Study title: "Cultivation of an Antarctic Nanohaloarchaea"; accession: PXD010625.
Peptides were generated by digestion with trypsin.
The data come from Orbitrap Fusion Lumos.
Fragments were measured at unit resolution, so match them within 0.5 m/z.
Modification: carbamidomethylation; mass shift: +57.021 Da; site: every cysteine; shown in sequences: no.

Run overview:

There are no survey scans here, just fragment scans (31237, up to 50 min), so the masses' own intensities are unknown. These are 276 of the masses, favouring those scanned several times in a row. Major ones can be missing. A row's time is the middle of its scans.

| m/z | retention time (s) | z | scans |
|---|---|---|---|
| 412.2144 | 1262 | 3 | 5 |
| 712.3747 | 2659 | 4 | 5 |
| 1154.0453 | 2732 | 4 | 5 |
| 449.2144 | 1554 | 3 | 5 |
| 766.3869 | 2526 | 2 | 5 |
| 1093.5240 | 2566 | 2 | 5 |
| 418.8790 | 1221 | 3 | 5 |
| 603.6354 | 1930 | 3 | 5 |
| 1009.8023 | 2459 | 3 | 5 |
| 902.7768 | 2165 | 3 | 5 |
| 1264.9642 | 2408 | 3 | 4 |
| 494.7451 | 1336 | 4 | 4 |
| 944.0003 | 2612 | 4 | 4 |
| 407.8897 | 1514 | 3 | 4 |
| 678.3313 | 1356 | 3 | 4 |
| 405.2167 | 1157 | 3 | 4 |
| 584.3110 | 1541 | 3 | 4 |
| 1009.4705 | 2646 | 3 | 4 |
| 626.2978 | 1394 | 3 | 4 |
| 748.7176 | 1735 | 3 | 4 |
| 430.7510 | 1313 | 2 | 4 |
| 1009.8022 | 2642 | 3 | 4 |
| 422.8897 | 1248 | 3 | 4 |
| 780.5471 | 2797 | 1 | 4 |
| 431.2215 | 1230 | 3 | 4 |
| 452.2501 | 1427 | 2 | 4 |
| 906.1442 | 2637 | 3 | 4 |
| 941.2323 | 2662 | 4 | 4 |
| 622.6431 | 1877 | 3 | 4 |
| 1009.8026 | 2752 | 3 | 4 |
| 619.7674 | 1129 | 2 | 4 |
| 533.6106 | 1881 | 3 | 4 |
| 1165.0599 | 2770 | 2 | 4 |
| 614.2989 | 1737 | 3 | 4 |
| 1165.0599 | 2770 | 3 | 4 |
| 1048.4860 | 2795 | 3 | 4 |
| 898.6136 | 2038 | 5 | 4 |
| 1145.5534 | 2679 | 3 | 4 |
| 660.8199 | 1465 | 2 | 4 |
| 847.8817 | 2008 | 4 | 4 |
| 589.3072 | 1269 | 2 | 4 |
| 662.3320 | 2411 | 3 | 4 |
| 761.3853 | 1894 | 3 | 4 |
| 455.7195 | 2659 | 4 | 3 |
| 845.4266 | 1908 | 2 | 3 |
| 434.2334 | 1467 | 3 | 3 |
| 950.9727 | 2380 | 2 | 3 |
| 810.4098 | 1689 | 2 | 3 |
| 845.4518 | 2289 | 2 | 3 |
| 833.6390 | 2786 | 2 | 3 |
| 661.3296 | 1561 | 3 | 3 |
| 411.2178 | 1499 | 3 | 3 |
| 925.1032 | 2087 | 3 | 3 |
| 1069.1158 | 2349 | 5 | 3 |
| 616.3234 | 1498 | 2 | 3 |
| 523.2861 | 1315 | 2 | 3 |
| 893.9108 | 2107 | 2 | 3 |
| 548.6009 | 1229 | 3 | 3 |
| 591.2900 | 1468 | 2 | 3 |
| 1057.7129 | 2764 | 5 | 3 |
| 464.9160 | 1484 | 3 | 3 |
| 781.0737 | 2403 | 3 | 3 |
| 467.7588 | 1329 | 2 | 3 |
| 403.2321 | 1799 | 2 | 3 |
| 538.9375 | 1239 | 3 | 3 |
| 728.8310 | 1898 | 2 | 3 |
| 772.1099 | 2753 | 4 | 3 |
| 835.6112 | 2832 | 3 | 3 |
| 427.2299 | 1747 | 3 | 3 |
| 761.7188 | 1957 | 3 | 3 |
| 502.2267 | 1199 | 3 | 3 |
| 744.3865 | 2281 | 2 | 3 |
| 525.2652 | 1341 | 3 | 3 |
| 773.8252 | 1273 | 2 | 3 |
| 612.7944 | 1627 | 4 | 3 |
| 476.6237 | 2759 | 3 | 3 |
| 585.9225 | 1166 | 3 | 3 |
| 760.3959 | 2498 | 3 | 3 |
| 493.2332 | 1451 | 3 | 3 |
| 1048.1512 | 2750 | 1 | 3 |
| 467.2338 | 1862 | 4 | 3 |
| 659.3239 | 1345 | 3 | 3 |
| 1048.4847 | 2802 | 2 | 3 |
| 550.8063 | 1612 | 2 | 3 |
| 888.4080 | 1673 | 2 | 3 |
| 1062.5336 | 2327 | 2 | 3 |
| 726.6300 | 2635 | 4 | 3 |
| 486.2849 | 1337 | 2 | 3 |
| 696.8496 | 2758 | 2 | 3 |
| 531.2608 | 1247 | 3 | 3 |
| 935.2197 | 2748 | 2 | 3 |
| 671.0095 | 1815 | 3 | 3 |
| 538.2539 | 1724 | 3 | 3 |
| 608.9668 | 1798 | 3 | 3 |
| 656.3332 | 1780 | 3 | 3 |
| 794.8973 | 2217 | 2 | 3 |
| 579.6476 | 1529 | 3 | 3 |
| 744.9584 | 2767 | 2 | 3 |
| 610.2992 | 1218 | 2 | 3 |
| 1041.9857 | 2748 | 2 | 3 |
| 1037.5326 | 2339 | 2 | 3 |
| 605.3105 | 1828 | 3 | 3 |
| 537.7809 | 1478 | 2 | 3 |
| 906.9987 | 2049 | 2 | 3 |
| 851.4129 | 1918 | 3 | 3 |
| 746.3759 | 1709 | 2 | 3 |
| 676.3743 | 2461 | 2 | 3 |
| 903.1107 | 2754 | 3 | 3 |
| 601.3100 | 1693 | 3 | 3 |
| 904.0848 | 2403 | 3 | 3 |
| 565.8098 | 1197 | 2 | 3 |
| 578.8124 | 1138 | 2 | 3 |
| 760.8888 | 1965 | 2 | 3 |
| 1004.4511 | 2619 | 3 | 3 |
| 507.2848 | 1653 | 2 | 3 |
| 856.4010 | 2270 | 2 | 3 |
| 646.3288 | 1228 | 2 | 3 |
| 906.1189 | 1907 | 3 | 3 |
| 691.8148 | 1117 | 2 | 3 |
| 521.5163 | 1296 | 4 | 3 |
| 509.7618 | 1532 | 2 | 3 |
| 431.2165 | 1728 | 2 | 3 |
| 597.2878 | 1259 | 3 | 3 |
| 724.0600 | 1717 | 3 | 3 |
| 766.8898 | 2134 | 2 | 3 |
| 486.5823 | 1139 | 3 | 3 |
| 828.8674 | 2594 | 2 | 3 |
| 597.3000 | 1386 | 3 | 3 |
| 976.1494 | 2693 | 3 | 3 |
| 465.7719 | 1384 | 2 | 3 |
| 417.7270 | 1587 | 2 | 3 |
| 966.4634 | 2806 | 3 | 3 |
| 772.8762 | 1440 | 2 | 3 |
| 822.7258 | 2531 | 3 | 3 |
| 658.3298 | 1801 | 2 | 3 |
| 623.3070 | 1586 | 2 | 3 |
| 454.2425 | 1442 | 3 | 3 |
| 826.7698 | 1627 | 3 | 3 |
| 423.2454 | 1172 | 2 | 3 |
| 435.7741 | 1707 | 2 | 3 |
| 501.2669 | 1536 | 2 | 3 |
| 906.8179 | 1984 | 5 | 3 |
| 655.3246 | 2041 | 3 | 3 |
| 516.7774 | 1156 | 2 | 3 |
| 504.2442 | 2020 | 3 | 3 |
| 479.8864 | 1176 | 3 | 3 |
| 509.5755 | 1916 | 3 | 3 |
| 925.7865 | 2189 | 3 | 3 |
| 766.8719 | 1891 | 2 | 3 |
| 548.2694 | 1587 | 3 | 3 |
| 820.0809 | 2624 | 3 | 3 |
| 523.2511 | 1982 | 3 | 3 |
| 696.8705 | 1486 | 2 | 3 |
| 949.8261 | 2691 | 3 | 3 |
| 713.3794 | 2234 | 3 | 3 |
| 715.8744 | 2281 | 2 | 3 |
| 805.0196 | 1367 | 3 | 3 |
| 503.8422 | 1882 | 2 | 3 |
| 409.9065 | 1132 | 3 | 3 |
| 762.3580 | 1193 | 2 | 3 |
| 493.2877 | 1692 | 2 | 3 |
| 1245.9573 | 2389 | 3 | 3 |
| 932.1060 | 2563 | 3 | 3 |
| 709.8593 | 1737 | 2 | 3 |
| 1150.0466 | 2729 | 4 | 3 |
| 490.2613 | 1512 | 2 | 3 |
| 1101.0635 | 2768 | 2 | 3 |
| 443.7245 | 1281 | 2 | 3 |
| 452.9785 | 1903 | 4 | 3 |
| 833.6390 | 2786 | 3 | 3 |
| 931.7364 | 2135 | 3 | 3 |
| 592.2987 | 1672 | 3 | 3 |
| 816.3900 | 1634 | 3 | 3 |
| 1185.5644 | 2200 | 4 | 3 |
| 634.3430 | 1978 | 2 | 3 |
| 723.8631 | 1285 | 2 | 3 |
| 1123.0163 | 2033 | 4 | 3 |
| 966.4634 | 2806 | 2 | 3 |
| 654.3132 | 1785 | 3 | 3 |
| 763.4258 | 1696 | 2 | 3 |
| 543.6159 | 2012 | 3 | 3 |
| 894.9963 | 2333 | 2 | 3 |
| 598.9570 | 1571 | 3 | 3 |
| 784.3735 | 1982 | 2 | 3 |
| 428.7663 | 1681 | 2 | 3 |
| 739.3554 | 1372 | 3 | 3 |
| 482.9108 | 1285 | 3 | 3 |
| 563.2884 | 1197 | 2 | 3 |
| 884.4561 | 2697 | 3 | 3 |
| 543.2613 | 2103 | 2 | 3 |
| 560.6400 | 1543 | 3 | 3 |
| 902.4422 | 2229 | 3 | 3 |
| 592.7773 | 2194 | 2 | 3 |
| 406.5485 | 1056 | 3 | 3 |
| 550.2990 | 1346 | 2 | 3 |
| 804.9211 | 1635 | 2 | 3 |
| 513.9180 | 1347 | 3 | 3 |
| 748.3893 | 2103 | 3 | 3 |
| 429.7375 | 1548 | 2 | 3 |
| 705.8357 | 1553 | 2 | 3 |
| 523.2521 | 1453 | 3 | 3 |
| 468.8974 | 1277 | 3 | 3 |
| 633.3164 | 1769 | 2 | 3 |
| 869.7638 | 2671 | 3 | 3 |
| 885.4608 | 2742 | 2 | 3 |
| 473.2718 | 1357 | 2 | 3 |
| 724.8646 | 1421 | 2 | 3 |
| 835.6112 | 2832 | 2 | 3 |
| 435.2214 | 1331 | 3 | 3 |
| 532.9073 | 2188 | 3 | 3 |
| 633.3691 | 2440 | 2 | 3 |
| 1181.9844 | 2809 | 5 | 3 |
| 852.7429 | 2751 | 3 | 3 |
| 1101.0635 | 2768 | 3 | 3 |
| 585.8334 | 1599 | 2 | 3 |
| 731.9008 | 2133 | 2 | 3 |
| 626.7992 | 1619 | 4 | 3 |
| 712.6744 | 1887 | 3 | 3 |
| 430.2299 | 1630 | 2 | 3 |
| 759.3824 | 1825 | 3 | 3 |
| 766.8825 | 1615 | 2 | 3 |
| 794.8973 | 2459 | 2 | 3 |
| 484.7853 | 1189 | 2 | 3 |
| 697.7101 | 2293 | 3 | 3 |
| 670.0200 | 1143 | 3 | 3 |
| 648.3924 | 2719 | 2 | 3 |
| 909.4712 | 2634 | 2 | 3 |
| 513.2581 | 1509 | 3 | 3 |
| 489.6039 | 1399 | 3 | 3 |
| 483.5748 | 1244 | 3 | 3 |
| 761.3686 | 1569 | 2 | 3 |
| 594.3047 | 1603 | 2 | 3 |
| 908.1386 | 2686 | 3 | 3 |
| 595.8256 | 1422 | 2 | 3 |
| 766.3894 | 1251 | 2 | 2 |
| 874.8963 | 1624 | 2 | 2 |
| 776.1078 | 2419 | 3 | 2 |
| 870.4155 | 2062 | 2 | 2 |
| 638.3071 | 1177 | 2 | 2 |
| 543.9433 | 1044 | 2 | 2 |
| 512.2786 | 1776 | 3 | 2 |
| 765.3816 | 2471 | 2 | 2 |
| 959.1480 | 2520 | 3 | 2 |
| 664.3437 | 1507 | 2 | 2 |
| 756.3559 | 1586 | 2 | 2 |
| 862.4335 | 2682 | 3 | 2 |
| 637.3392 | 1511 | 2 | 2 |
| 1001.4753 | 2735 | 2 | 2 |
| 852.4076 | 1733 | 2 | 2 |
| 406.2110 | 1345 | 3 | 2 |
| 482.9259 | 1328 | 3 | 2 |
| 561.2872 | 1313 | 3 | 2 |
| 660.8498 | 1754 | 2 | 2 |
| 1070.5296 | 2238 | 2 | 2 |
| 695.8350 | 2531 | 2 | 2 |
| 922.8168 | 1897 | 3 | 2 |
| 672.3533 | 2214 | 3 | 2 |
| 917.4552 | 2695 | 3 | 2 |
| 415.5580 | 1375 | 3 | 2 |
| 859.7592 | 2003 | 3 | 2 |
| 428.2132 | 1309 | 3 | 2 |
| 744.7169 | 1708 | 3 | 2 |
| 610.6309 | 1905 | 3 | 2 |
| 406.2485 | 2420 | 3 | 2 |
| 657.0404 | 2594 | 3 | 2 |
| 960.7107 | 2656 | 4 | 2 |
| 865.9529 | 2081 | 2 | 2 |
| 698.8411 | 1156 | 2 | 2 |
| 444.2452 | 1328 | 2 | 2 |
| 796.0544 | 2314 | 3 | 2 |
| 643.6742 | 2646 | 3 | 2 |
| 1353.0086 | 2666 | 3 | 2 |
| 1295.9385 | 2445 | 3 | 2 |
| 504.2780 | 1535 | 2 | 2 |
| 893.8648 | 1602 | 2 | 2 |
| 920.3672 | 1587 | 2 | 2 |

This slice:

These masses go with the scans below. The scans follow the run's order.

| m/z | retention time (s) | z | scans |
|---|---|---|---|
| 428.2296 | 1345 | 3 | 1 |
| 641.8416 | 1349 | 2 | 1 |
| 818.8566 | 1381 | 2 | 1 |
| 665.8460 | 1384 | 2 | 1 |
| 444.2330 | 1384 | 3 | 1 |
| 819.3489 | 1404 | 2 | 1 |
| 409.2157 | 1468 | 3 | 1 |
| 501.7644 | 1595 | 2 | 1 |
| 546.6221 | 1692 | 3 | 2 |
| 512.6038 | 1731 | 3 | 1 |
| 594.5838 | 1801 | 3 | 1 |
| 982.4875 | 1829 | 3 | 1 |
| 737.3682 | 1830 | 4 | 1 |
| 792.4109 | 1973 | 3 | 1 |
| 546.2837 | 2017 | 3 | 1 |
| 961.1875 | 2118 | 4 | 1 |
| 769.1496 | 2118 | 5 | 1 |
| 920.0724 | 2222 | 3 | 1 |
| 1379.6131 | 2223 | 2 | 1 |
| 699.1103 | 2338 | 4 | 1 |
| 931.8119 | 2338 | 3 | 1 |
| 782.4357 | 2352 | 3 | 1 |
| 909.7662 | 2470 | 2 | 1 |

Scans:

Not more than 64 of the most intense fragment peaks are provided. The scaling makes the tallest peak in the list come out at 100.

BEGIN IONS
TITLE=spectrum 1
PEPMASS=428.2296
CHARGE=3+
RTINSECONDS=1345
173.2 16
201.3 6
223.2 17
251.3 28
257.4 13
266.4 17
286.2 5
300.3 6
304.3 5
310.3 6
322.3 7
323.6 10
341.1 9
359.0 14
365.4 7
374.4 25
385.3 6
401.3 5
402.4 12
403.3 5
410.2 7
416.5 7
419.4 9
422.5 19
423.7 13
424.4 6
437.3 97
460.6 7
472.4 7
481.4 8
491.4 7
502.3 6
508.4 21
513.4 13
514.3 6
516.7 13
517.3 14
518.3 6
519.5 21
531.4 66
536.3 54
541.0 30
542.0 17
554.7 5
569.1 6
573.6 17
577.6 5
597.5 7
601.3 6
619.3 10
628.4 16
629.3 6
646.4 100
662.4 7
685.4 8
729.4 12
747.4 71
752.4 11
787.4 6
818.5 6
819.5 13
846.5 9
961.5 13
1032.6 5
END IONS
Fragment assignments: 402.4 = y3; 531.4 = y4; 266.4 = y4++; 646.4 = y5; 323.6 = y5++; 747.4 = y6; 374.4 = y6++; 846.5 = y7; 961.5 = y8; 481.4 = y8++; 1032.6 = y9; 516.7 = y9++; 573.6 = y10++; 251.3 = b2; 322.3 = b3; 437.3 = b4; 536.3 = b5; 752.4 = b7; 519.5 = b9++; 569.1 = b10++; 385.3 = y3-NH3; 513.4 = y4-H2O; 628.4 = y5-H2O; 472.4 = y8-H2O++; 304.3 = b3-H2O; 619.3 = b6-H2O; 310.3 = b6-H2O++; 223.2 = a2; 422.5 = parent-H2O+++
Assignment: HLADVTDERVK [secure]

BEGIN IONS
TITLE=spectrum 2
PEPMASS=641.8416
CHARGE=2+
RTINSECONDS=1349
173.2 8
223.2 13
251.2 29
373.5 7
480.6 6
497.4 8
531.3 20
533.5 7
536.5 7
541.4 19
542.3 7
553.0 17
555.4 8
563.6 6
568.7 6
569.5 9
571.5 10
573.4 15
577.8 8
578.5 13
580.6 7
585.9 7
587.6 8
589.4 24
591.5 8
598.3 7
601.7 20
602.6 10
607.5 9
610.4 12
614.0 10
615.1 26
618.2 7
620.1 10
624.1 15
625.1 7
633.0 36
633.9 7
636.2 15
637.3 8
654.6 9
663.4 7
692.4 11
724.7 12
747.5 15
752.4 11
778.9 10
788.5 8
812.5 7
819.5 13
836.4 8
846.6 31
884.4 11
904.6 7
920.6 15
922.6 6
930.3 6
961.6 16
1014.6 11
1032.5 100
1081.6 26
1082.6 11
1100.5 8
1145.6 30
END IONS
Same neutral mass as scan 1, at another charge and at about the same time. Recurring here: scan 1's b5, b7, y4, y6, y7, y8, y9 and y10++.
Fragment assignments: 531.3 = y4; 747.5 = y6; 846.6 = y7; 961.6 = y8; 1032.5 = y9; 1145.6 = y10; 573.4 = y10++; 251.2 = b2; 536.5 = b5; 752.4 = b7; 1014.6 = y9-H2O; 223.2 = a2; 633.0 = parent-H2O++
Assignment: HLADVTDERVK [secure]

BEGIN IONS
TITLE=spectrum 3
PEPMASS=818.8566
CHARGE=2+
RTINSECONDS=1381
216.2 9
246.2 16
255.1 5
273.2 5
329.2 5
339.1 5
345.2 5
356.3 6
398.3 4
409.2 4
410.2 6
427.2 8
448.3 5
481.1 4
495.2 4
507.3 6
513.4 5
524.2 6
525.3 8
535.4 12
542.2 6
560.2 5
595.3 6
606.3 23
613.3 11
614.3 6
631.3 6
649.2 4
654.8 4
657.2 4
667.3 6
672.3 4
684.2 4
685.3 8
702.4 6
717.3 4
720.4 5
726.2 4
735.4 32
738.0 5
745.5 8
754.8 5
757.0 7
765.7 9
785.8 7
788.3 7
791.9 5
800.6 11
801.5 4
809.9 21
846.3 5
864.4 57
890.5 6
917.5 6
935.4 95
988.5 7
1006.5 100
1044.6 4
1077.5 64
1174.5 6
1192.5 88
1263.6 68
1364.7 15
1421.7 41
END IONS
Fragment assignments: 246.2 = y2; 448.3 = y4; 535.4 = y5; 606.3 = y6; 735.4 = y7; 864.4 = y8; 935.4 = y9; 1006.5 = y10; 1077.5 = y11; 1192.5 = y12; 1263.6 = y13; 1364.7 = y14; 1421.7 = y15; 216.2 = b2; 273.2 = b3; 560.2 = b6; 631.3 = b7; 702.4 = b8; 717.3 = y7-H2O; 846.3 = y8-H2O; 917.5 = y9-H2O; 988.5 = y10-H2O; 1174.5 = y12-H2O; 255.1 = b3-H2O; 356.3 = b4-H2O; 427.2 = b5-H2O; 542.2 = b6-H2O; 613.3 = b7-H2O; 685.3 = b8-NH3; 745.5 = a9; 809.9 = parent-H2O++
Assignment: TNGTADAAAEEASSDAR [secure]

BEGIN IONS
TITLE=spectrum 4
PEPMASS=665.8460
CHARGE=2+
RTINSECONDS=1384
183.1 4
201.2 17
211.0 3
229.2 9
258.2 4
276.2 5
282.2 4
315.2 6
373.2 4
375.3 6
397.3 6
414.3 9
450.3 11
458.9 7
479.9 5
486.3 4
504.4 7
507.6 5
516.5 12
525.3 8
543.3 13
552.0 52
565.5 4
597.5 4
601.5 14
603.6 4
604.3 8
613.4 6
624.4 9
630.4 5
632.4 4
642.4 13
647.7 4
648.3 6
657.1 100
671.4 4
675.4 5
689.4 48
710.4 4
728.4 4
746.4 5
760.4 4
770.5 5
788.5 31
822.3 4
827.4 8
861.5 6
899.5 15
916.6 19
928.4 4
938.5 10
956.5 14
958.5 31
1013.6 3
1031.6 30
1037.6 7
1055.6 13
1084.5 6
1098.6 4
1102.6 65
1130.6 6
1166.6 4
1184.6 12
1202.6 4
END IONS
Fragment assignments: 276.2 = y2; 375.3 = y3; 504.4 = y4; 632.4 = y5; 689.4 = y6; 788.5 = y7; 916.6 = y8; 458.9 = y8++; 1031.6 = y9; 516.5 = y9++; 1102.6 = y10; 552.0 = y10++; 601.5 = y11++; 229.2 = b2; 543.3 = b5; 642.4 = b6; 827.4 = b8; 414.3 = b8++; 956.5 = b9; 1055.6 = b10; 1184.6 = b11; 258.2 = y2-H2O; 486.3 = y4-H2O; 770.5 = y7-H2O; 899.5 = y8-NH3; 1013.6 = y9-H2O; 1084.5 = y10-H2O; 282.2 = b3-H2O; 397.3 = b4-H2O; 525.3 = b5-H2O; 624.4 = b6-H2O; 938.5 = b9-H2O; 1037.6 = b10-H2O; 1166.6 = b11-H2O; 201.2 = a2; 657.1 = parent-H2O++
Assignment: EVADQVGKEVEK [secure]

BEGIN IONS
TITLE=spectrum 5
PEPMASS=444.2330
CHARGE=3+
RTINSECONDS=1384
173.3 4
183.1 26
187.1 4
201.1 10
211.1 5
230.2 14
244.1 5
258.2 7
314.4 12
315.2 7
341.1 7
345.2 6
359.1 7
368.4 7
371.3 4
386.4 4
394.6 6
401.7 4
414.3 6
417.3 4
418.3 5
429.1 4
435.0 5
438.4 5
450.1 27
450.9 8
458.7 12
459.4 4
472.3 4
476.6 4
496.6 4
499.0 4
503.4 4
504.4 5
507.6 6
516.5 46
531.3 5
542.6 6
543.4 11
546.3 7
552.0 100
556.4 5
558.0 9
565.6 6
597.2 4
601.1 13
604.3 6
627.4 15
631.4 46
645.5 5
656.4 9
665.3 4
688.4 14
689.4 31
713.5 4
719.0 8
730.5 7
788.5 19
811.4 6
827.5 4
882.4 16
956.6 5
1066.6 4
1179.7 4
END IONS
The same neutral mass as scan 4, at another charge and at about the same time. The peaks in common include scan 4's b9, y4, y6, y7, y8++, y9++, y10++ and y11++.
Fragment assignments: 504.4 = y4; 689.4 = y6; 788.5 = y7; 458.7 = y8++; 516.5 = y9++; 552.0 = y10++; 601.1 = y11++; 543.4 = b5; 827.5 = b8; 414.3 = b8++; 956.6 = b9; 211.1 = b2-H2O; 201.1 = a2; 450.1 = y8-H2O++ or y8-NH3++
Assignment: EVADQVGKEVEK [secure]

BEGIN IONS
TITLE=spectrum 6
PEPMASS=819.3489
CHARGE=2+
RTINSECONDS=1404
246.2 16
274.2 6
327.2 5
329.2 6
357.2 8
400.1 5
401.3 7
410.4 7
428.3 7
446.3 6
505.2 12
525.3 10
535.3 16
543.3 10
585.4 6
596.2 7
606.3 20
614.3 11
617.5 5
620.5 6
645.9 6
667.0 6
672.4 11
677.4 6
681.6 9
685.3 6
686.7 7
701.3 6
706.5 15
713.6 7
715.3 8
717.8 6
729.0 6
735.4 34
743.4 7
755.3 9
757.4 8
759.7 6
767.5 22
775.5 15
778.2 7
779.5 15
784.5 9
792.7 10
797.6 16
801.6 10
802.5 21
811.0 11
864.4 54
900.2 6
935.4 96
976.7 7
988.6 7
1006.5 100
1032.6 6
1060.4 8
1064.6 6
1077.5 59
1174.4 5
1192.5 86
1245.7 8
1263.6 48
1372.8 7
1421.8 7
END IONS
Relative to scan 3, this peptide measures about 0.98 Da heavier. The peaks in common include that scan's y7, y8, y9, y10, y11, y12, y13 and y15.
Fragment assignments: 535.3 = y5; 606.3 = y6; 735.4 = y7; 864.4 = y8; 935.4 = y9; 1006.5 = y10; 1077.5 = y11; 1192.5 = y12; 1263.6 = y13; 1421.8 = y15; 274.2 = b3; 446.3 = b5; 988.6 = y10-H2O; 1060.4 = y11-NH3; 1245.7 = y13-H2O; 357.2 = b4-H2O; 428.3 = b5-H2O; 543.3 = b6-H2O; 614.3 = b7-H2O; 685.3 = b8-H2O; 757.4 = b9-NH3; 246.2 = y2 or a3
Assignment: TN[Deamidated]GTADAAAEEASSDAR [probable]

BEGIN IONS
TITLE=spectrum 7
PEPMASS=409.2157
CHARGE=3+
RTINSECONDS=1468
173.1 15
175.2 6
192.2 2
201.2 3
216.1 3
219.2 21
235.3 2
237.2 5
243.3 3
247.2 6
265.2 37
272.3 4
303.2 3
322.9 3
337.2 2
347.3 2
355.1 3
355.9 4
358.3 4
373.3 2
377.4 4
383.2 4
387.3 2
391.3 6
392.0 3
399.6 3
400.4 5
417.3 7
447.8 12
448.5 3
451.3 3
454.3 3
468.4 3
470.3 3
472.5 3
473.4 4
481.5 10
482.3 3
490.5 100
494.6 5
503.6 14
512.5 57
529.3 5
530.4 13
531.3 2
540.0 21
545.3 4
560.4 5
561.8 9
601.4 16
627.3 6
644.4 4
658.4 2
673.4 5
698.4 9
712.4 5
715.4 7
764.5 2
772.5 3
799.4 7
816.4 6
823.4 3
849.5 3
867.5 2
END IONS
Fragment assignments: 175.2 = y1; 272.3 = y2; 529.3 = y4; 265.2 = y4++; 644.4 = y5; 715.4 = y6; 358.3 = y6++; 816.4 = y7; 490.5 = y8++; 540.0 = y9++; 247.2 = b2; 698.4 = y6-NH3; 481.5 = y8-H2O++; 219.2 = a2
Assignment: FVYTADTRPR [secure]

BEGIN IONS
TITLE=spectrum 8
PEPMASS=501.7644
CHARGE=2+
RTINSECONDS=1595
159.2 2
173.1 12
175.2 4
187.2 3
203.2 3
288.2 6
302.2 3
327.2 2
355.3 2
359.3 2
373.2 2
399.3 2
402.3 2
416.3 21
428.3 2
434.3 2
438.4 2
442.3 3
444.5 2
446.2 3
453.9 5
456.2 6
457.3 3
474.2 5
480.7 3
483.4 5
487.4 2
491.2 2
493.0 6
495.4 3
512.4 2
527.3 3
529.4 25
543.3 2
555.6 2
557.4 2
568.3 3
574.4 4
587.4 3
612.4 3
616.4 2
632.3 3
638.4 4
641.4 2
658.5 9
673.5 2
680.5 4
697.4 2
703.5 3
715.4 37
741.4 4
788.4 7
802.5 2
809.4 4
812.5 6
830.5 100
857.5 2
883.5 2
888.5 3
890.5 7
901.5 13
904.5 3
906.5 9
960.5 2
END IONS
Fragment assignments: 175.2 = y1; 288.2 = y2; 187.2 = b2; 302.2 = b3; 373.2 = b4; 557.4 = b6; 658.5 = b7; 715.4 = b8; 428.3 = y4-H2O; 355.3 = b4-H2O; 697.4 = b8-H2O; 159.2 = a2; 416.3 = a5; 529.4 = a6
Assignment: DADAALTGLR [probable] or TQDLEGALR [outside chance]
Another sequence also explains some of the peaks.

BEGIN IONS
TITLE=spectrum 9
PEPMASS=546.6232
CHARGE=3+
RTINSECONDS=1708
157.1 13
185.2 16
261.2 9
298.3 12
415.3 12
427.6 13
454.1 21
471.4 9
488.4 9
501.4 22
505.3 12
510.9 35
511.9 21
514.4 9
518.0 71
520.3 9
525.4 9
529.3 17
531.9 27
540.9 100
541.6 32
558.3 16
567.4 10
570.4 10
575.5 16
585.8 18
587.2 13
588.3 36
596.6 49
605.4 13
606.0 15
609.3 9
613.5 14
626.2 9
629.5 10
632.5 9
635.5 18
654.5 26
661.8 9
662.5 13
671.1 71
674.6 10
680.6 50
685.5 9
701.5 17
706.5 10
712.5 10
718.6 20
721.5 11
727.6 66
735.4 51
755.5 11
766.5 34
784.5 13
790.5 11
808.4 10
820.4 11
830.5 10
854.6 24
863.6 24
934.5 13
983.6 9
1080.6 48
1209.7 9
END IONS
Fragment assignments: 525.4 = y4; 654.5 = y5; 854.6 = y7; 983.6 = y8; 1080.6 = y9; 1209.7 = y10; 605.4 = y10++; 671.1 = y11++; 727.6 = y12++; 518.0 = y13+++; 185.2 = b2; 298.3 = b3; 558.3 = b5; 784.5 = b7; 596.6 = y10-H2O++; 157.1 = a2
Assignment: SPLMEPESIEKLHK [secure]

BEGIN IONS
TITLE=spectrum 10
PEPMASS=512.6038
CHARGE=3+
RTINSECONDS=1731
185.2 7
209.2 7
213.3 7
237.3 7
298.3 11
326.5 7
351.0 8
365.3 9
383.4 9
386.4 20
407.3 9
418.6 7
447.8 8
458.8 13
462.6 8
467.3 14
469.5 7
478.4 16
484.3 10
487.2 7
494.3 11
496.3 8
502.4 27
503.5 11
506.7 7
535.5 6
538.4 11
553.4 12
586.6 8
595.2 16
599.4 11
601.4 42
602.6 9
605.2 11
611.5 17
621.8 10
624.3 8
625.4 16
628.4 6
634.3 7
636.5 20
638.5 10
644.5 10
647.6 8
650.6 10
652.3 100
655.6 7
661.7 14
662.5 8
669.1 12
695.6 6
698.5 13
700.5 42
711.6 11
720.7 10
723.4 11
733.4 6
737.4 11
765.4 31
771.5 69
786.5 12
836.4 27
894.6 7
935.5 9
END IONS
Fragment assignments: 365.3 = y3; 502.4 = y4; 601.4 = y5; 700.5 = y6; 351.0 = y6++; 771.5 = y7; 386.4 = y7++; 535.5 = y11++; 650.6 = y13++; 237.3 = b2; 467.3 = b4; 538.4 = b5; 595.2 = b6; 298.3 = b6++; 652.3 = b7; 765.4 = b8; 383.4 = b8++; 836.4 = b9; 935.5 = b10; 586.6 = b12++; 621.8 = b13++; 695.6 = b14++; 484.3 = y4-H2O; 634.3 = b7-H2O; 209.2 = a2; 506.7 = parent-H2O+++; 503.5 = y4 M+1; 602.6 = y5 M+1
Assignment: HVDDAGGIAVVHAFK [secure]

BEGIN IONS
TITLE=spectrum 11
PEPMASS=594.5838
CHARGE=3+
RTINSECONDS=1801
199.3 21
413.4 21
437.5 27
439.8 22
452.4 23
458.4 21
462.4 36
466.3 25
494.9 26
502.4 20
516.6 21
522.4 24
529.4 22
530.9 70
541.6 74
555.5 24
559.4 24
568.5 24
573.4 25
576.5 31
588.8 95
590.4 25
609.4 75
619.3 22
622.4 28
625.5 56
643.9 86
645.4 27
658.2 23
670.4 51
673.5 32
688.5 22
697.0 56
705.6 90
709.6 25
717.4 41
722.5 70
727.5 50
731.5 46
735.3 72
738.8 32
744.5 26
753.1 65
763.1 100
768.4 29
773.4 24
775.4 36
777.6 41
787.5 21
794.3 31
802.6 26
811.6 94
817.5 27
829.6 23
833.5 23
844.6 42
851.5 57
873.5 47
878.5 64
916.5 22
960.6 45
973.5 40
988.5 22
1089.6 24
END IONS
Fragment assignments: 462.4 = y6; 609.4 = y7; 722.5 = y8; 851.5 = y9; 988.5 = y10; 494.9 = y10++; 568.5 = y11++; 625.5 = y13++; 705.6 = y14++; 763.1 = y15++; 811.6 = y16++; 541.6 = y16+++; 590.4 = b5; 794.3 = b7; 466.3 = b8++; 530.9 = b9++; 559.4 = y11-H2O++; 802.6 = y16-H2O++; 619.3 = a6; 588.8 = parent-H2O+++
Assignment: CPDCGGFHEIFGSGGGK [secure]

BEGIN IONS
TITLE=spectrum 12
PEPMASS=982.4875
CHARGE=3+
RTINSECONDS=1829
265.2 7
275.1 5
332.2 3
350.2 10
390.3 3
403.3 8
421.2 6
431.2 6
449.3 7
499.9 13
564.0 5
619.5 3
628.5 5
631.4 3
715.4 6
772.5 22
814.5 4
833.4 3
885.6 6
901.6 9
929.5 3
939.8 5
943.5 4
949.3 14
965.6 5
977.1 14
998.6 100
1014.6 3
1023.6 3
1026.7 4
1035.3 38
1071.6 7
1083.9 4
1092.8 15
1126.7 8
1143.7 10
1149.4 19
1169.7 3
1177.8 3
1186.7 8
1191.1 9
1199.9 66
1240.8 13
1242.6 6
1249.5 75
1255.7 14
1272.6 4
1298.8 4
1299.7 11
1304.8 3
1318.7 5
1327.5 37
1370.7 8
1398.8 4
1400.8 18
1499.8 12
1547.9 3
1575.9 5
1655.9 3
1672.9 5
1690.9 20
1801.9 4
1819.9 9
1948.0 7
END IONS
Fragment assignments: 390.3 = y3; 715.4 = y6; 772.5 = y7; 901.6 = y8; 998.6 = y9; 499.9 = y9++; 1126.7 = y10; 564.0 = y10++; 1255.7 = y11; 628.5 = y11++; 1370.7 = y12; 949.3 = y17++; 1035.3 = y19++; 1092.8 = y20++; 1149.4 = y21++; 1199.9 = y22++; 1249.5 = y23++; 1298.8 = y24++; 1327.5 = y25++; 350.2 = b3; 449.3 = b4; 1304.8 = b12; 1575.9 = b15; 1690.9 = b16; 1819.9 = b17; 1948.0 = b18; 275.1 = b2-H2O; 332.2 = b3-H2O; 431.2 = b4-H2O; 631.4 = b6-H2O; 1672.9 = b16-H2O; 1801.9 = b17-H2O; 965.6 = b18-H2O++; 265.2 = a2; 421.2 = a4; 1191.1 = y22-NH3++ or y22-H2O++
Assignment: EYGVVTLDGDRVTGIDEKPEGPVETNR [secure]

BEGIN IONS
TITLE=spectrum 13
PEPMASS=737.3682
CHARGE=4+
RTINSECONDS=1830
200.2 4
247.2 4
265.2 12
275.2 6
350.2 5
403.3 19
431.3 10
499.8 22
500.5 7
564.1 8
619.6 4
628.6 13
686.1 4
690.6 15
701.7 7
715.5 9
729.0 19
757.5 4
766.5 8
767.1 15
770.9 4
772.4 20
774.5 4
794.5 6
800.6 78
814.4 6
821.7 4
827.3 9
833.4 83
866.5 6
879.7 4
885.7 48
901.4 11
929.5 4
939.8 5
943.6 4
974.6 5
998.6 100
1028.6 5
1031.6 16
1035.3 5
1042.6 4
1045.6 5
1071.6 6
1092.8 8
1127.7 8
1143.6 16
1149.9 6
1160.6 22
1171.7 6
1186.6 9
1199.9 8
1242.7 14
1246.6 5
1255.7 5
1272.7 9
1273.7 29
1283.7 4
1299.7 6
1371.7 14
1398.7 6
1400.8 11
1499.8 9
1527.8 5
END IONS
Fragment assignments: 715.5 = y6; 772.4 = y7; 901.4 = y8; 998.6 = y9; 499.8 = y9++; 564.1 = y10++; 1255.7 = y11; 628.6 = y11++; 686.1 = y12++; 770.9 = y14++; 821.7 = y15++; 1035.3 = y19++; 690.6 = y19+++; 1092.8 = y20++; 729.0 = y20+++; 766.5 = y21+++; 1199.9 = y22++; 833.4 = y23+++; 350.2 = b3; 974.6 = b18++; 827.3 = y23-H2O+++; 275.2 = b2-H2O; 431.3 = b4-H2O; 1031.6 = b10-H2O; 265.2 = a2
Assignment: EYGVVTLDGDRVTGIDEKPEGPVETNR isolated at M+1 [secure]

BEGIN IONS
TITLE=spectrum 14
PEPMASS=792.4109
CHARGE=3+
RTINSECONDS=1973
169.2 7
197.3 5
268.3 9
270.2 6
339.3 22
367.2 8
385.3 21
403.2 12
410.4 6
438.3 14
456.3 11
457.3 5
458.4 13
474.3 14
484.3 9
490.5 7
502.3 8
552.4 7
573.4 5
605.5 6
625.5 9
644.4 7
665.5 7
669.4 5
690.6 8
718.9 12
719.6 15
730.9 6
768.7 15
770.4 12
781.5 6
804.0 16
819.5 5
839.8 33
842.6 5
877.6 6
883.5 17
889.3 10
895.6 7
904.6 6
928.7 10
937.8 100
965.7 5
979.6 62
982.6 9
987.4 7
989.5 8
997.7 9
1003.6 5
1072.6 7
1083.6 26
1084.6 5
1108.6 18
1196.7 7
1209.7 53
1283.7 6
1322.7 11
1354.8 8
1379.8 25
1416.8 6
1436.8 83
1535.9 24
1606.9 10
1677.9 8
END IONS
Fragment assignments: 458.4 = y4; 573.4 = y5; 644.4 = y6; 781.5 = y7; 979.6 = y9; 490.5 = y9++; 1108.6 = y10; 1209.7 = y11; 605.5 = y11++; 1322.7 = y12; 1379.8 = y13; 690.6 = y13++; 1436.8 = y14; 718.9 = y14++; 1535.9 = y15; 768.7 = y15++; 1606.9 = y16; 804.0 = y16++; 1677.9 = y17; 839.8 = y17++; 889.3 = y18++; 937.8 = y19++; 403.2 = b4; 502.3 = b5; 928.7 = y19-H2O++; 169.2 = b2-H2O; 270.2 = b3-H2O; 484.3 = b5-H2O; 385.3 = b4-H2O or b8++; 625.5 = b14-H2O++ or y19+++
Assignment: EGTDVPVAAVGGITEPTHADALVR [secure]

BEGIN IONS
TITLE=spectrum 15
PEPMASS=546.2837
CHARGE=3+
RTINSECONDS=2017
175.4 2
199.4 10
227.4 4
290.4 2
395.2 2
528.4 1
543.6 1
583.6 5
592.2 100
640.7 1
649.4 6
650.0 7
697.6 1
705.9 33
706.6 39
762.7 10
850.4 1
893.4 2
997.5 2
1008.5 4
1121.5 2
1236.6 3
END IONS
Fragment assignments: 290.4 = y2; 592.2 = y9++; 649.4 = y10++; 705.9 = y11++; 762.7 = y12++; 227.4 = b2; 199.4 = a2
Assignment: LILDPAFYEREDR [secure]

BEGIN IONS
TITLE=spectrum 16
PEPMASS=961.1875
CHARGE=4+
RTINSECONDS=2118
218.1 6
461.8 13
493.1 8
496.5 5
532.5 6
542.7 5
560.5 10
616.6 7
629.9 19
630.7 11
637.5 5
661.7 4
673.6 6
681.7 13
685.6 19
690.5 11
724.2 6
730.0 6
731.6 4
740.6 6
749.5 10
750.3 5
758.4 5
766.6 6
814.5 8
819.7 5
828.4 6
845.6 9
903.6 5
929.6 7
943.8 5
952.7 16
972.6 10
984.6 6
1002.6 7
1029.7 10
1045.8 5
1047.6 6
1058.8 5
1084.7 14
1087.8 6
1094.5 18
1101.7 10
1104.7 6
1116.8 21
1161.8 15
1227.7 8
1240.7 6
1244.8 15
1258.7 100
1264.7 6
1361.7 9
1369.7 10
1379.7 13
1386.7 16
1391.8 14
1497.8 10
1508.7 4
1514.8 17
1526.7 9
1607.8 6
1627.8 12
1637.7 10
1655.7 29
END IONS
Fragment assignments: 637.5 = y5; 766.6 = y6; 903.6 = y7; 1047.6 = y9; 1104.7 = y10; 1161.8 = y11; 1258.7 = y12; 629.9 = y12++; 1386.7 = y13; 1514.8 = y14; 814.5 = y15++; 1045.8 = y19++; 1094.5 = y20++; 1002.6 = b8; 1101.7 = b9; 1264.7 = b10; 1379.7 = b11; 690.5 = b11++; 1526.7 = b12; 1655.7 = b13; 828.4 = b13++; 1058.8 = b17++; 1240.7 = y12-H2O; 1497.8 = y14-NH3; 984.6 = b8-H2O; 1361.7 = b11-H2O; 1508.7 = b12-H2O; 1637.7 = b13-H2O; 1369.7 = b23++ or y13-NH3; 1627.8 = y15 or a13
Assignment: EYKEEHADVYDFEPFTDVIQQPGGGSHEFTVDR [secure]

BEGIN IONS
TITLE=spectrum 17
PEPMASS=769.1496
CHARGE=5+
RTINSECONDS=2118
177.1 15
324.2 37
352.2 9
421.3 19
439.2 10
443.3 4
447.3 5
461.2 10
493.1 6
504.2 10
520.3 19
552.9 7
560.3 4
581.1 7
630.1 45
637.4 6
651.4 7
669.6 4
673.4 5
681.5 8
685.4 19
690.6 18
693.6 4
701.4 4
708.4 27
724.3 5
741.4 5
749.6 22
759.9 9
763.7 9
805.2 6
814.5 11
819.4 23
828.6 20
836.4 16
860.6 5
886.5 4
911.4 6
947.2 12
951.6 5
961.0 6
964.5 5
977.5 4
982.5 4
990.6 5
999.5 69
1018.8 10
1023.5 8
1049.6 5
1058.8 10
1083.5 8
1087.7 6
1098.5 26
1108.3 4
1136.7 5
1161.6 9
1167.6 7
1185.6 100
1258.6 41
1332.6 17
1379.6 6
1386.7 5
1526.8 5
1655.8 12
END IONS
The same neutral mass as scan 16, at another charge and at about the same time. Shared peaks include that scan's b13++, b17++, y5, y11, y12, y12++, y13 and y15++.
Fragment assignments: 637.4 = y5; 990.6 = y8; 552.9 = y10++; 1161.6 = y11; 1258.6 = y12; 630.1 = y12++; 1386.7 = y13; 814.5 = y15++; 1098.5 = y29+++; 421.3 = b3; 1379.6 = b11; 690.6 = b11++; 1526.8 = b12; 763.7 = b12++; 1655.8 = b13; 828.6 = b13++; 1058.8 = b17++; 1108.3 = b18++; 951.6 = b25+++; 886.5 = y7-NH3; 1083.5 = b9-H2O; 681.5 = b11-H2O++; 651.4 = a5; 819.4 = b20+++ or b13-H2O++
Assignment: EYKEEHADVYDFEPFTDVIQQPGGGSHEFTVDR [probable]

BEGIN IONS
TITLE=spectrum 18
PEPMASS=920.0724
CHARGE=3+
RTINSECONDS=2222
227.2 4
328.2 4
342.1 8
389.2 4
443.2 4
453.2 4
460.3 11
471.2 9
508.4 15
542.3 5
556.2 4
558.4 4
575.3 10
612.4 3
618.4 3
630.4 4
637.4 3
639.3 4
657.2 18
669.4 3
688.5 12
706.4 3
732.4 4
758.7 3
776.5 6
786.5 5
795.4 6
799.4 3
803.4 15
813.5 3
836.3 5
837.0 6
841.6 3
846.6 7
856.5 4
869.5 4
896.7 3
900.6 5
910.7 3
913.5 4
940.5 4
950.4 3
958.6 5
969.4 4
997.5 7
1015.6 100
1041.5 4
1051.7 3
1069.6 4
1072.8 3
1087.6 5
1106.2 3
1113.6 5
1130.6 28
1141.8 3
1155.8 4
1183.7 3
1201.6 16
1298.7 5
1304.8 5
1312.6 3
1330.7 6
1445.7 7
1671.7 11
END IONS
Fragment assignments: 389.2 = y3; 460.3 = y4; 575.3 = y5; 688.5 = y6; 803.4 = y7; 1330.7 = y12; 1445.7 = y13; 1671.7 = y15; 836.3 = y15++; 637.4 = b6; 795.4 = b8; 958.6 = b9; 1087.6 = b10; 558.4 = y5-NH3; 786.5 = y7-NH3; 1312.6 = y12-H2O; 940.5 = b9-H2O; 1069.6 = b10-H2O; 969.4 = b18-H2O++
Assignment: TAVSMFSAYEPEDDADPEDLDATLR [probable]

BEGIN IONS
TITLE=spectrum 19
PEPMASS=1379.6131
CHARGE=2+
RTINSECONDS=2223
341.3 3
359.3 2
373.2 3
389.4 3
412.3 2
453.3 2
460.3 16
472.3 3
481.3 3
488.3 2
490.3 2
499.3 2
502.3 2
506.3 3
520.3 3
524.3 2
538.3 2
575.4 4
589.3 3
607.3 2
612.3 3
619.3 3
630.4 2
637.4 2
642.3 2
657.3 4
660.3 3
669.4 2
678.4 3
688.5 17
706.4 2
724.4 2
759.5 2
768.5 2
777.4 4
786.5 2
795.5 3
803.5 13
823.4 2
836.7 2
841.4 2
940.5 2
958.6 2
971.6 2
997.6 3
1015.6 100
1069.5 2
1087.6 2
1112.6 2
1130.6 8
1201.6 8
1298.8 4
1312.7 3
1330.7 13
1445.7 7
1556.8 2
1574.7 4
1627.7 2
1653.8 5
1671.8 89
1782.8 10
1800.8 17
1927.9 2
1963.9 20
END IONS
Same neutral mass as scan 18, in a different charge state and at about the same time. The peaks in common include that scan's y3, y4, y5, y6, y7, y12, y13 and y15.
Fragment assignments: 389.4 = y3; 460.3 = y4; 575.4 = y5; 688.5 = y6; 803.5 = y7; 1330.7 = y12; 1445.7 = y13; 1574.7 = y14; 1671.8 = y15; 1800.8 = y16; 1963.9 = y17; 359.3 = b4; 637.4 = b6; 724.4 = b7; 795.5 = b8; 786.5 = y7-NH3; 1312.7 = y12-H2O; 1653.8 = y15-H2O; 1782.8 = y16-H2O; 341.3 = b4-H2O; 472.3 = b5-H2O; 619.3 = b6-H2O; 706.4 = b7-H2O; 777.4 = b8-H2O; 940.5 = b9-H2O; 1069.5 = b10-H2O
Assignment: TAVSMFSAYEPEDDADPEDLDATLR [probable]

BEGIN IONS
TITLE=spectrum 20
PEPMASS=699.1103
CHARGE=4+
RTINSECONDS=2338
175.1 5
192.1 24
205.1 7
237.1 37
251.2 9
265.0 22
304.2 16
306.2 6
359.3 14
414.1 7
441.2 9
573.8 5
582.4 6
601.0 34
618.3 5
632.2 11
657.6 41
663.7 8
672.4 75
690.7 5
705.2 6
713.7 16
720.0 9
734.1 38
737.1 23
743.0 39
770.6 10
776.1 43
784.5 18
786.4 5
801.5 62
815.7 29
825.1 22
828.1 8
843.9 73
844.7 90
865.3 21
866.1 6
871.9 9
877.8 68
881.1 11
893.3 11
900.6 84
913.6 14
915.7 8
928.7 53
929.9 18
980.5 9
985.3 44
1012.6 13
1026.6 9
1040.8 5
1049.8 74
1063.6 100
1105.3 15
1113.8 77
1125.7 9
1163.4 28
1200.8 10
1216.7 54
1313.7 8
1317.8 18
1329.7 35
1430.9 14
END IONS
Fragment assignments: 175.1 = y1; 359.3 = y3; 672.4 = y6; 801.5 = y7; 900.6 = y8; 1063.6 = y9; 1200.8 = y10; 601.0 = y10++; 1313.7 = y11; 893.3 = y15++; 928.7 = y16++; 985.3 = y17++; 1049.8 = y18++; 1113.8 = y19++; 743.0 = y19+++; 1163.4 = y20++; 776.1 = y20+++; 825.1 = y21+++; 843.9 = y22+++; 877.8 = y23+++; 265.0 = b2; 632.2 = b16+++; 1040.8 = y18-H2O++; 304.2 = b3-H2O; 237.1 = a2; 441.2 = a4
Assignment: YTGFVQEIASRIDIHYVEPTDALR [secure]

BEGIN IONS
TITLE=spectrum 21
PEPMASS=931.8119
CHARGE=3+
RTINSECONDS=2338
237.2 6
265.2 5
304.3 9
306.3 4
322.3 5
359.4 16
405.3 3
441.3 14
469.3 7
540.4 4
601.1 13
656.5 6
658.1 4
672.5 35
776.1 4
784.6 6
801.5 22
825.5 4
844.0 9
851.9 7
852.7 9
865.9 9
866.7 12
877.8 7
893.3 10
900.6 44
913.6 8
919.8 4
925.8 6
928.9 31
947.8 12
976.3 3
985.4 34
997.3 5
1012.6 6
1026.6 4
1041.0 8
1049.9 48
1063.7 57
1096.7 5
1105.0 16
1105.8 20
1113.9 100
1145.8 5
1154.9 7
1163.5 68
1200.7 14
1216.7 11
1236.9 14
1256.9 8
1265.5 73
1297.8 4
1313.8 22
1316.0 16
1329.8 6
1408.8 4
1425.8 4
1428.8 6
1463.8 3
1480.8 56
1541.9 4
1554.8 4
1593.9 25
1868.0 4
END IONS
Same neutral mass as scan 20, in a different charge state and at about the same time. Shared peaks include that scan's y15++, y16++, y17++, y18++, y19++, y20++, y20+++ and y22+++.
Fragment assignments: 359.4 = y3; 672.5 = y6; 801.5 = y7; 900.6 = y8; 1063.7 = y9; 1200.7 = y10; 601.1 = y10++; 1313.8 = y11; 1428.8 = y12; 1541.9 = y13; 893.3 = y15++; 928.9 = y16++; 985.4 = y17++; 1049.9 = y18++; 1113.9 = y19++; 1163.5 = y20++; 776.1 = y20+++; 1236.9 = y21++; 1265.5 = y22++; 844.0 = y22+++; 1316.0 = y23++; 265.2 = b2; 322.3 = b3; 469.3 = b4; 825.5 = b7; 1096.7 = b10; 1480.8 = b13; 1593.9 = b14; 865.9 = b15++; 947.8 = b16++; 997.3 = b17++; 976.3 = y17-H2O++; 304.3 = b3-H2O; 1463.8 = b13-NH3; 237.2 = a2; 441.3 = a4; 540.4 = a5; 1041.0 = y18-H2O++ or y18-NH3++; 1105.0 = y19-H2O++ or y19-NH3++
Assignment: YTGFVQEIASRIDIHYVEPTDALR [secure]

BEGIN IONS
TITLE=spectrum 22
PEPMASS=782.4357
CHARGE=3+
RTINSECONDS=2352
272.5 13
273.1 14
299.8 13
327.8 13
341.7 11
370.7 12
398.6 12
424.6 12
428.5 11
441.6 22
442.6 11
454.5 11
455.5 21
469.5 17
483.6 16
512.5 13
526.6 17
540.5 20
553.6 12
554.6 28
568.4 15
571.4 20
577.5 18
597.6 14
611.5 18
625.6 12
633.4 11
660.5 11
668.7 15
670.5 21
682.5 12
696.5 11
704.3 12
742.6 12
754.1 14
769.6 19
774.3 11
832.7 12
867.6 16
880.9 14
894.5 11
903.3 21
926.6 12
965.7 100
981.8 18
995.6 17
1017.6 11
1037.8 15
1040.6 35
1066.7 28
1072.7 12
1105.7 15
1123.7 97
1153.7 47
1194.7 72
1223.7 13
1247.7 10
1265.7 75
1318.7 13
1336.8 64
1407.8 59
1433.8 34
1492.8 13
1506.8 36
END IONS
Fragment assignments: 571.4 = y5; 670.5 = y6; 769.6 = y7; 965.7 = y9; 483.6 = y9++; 1066.7 = y10; 1123.7 = y11; 1194.7 = y12; 1265.7 = y13; 633.4 = y13++; 1336.8 = y14; 1407.8 = y15; 1506.8 = y16; 754.1 = y16++; 867.6 = y19++; 903.3 = y20++; 1037.8 = y23++; 1105.7 = y11-H2O; 1247.7 = y13-H2O
Assignment: SAILGVAAGVVAAAAGTPVVVHSGDR [secure]

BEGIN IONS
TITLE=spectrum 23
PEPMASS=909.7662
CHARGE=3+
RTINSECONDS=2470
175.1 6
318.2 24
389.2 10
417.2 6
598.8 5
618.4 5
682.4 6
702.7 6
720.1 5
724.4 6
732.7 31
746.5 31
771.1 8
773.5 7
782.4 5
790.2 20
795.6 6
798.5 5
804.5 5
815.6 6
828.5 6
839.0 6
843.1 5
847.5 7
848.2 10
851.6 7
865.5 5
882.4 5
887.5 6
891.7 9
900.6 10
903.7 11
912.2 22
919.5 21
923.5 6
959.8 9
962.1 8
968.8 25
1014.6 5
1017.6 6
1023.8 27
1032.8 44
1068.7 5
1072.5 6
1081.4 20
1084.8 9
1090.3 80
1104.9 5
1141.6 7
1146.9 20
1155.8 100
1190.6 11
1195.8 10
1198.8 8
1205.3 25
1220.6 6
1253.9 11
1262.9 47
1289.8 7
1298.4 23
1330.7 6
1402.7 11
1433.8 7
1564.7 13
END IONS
Fragment assignments: 746.5 = y6; 732.7 = y12++; 790.2 = y13++; 847.5 = y14++; 912.2 = y15++; 968.8 = y16++; 1032.8 = y17++; 1090.3 = y18++; 1155.8 = y19++; 771.1 = y19+++; 1205.3 = y20++; 1262.9 = y21++; 1298.4 = y22++; 318.2 = b3; 417.2 = b4; 900.6 = y8-H2O; 1014.6 = y9-NH3; 959.8 = y16-H2O++; 1023.8 = y17-H2O++; 1253.9 = y21-H2O++; 175.1 = a2; 389.2 = a4; 1081.4 = y18-H2O++ or y18-NH3++; 1146.9 = y19-H2O++ or y19-NH3++
Assignment: MADVMDQIEDDLRYIGDSRDQLK isolated at M+1 [secure]

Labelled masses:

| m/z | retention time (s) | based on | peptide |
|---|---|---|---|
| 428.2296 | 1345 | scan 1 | HLADVTDERVK |
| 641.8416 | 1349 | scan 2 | HLADVTDERVK |
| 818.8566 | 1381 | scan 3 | TNGTADAAAEEASSDAR |
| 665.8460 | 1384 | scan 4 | EVADQVGKEVEK |
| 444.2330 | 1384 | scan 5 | EVADQVGKEVEK |
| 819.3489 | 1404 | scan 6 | TN[Deamidated]GTADAAAEEASSDAR |
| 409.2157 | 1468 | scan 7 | FVYTADTRPR |
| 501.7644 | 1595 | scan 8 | DADAALTGLR |
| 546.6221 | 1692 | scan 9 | SPLMEPESIEKLHK |
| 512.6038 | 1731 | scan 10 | HVDDAGGIAVVHAFK |
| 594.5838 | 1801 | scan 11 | CPDCGGFHEIFGSGGGK |
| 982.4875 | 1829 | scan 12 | EYGVVTLDGDRVTGIDEKPEGPVETNR |
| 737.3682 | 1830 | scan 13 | EYGVVTLDGDRVTGIDEKPEGPVETNR isolated at M+1 |
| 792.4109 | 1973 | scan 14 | EGTDVPVAAVGGITEPTHADALVR |
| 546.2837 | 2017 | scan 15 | LILDPAFYEREDR |
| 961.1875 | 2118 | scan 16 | EYKEEHADVYDFEPFTDVIQQPGGGSHEFTVDR |
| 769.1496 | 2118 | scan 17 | EYKEEHADVYDFEPFTDVIQQPGGGSHEFTVDR |
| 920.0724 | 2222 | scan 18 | TAVSMFSAYEPEDDADPEDLDATLR |
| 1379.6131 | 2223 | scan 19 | TAVSMFSAYEPEDDADPEDLDATLR |
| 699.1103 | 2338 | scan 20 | YTGFVQEIASRIDIHYVEPTDALR |
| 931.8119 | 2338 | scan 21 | YTGFVQEIASRIDIHYVEPTDALR |
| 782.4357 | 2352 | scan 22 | SAILGVAAGVVAAAAGTPVVVHSGDR |
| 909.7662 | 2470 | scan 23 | MADVMDQIEDDLRYIGDSRDQLK isolated at M+1 |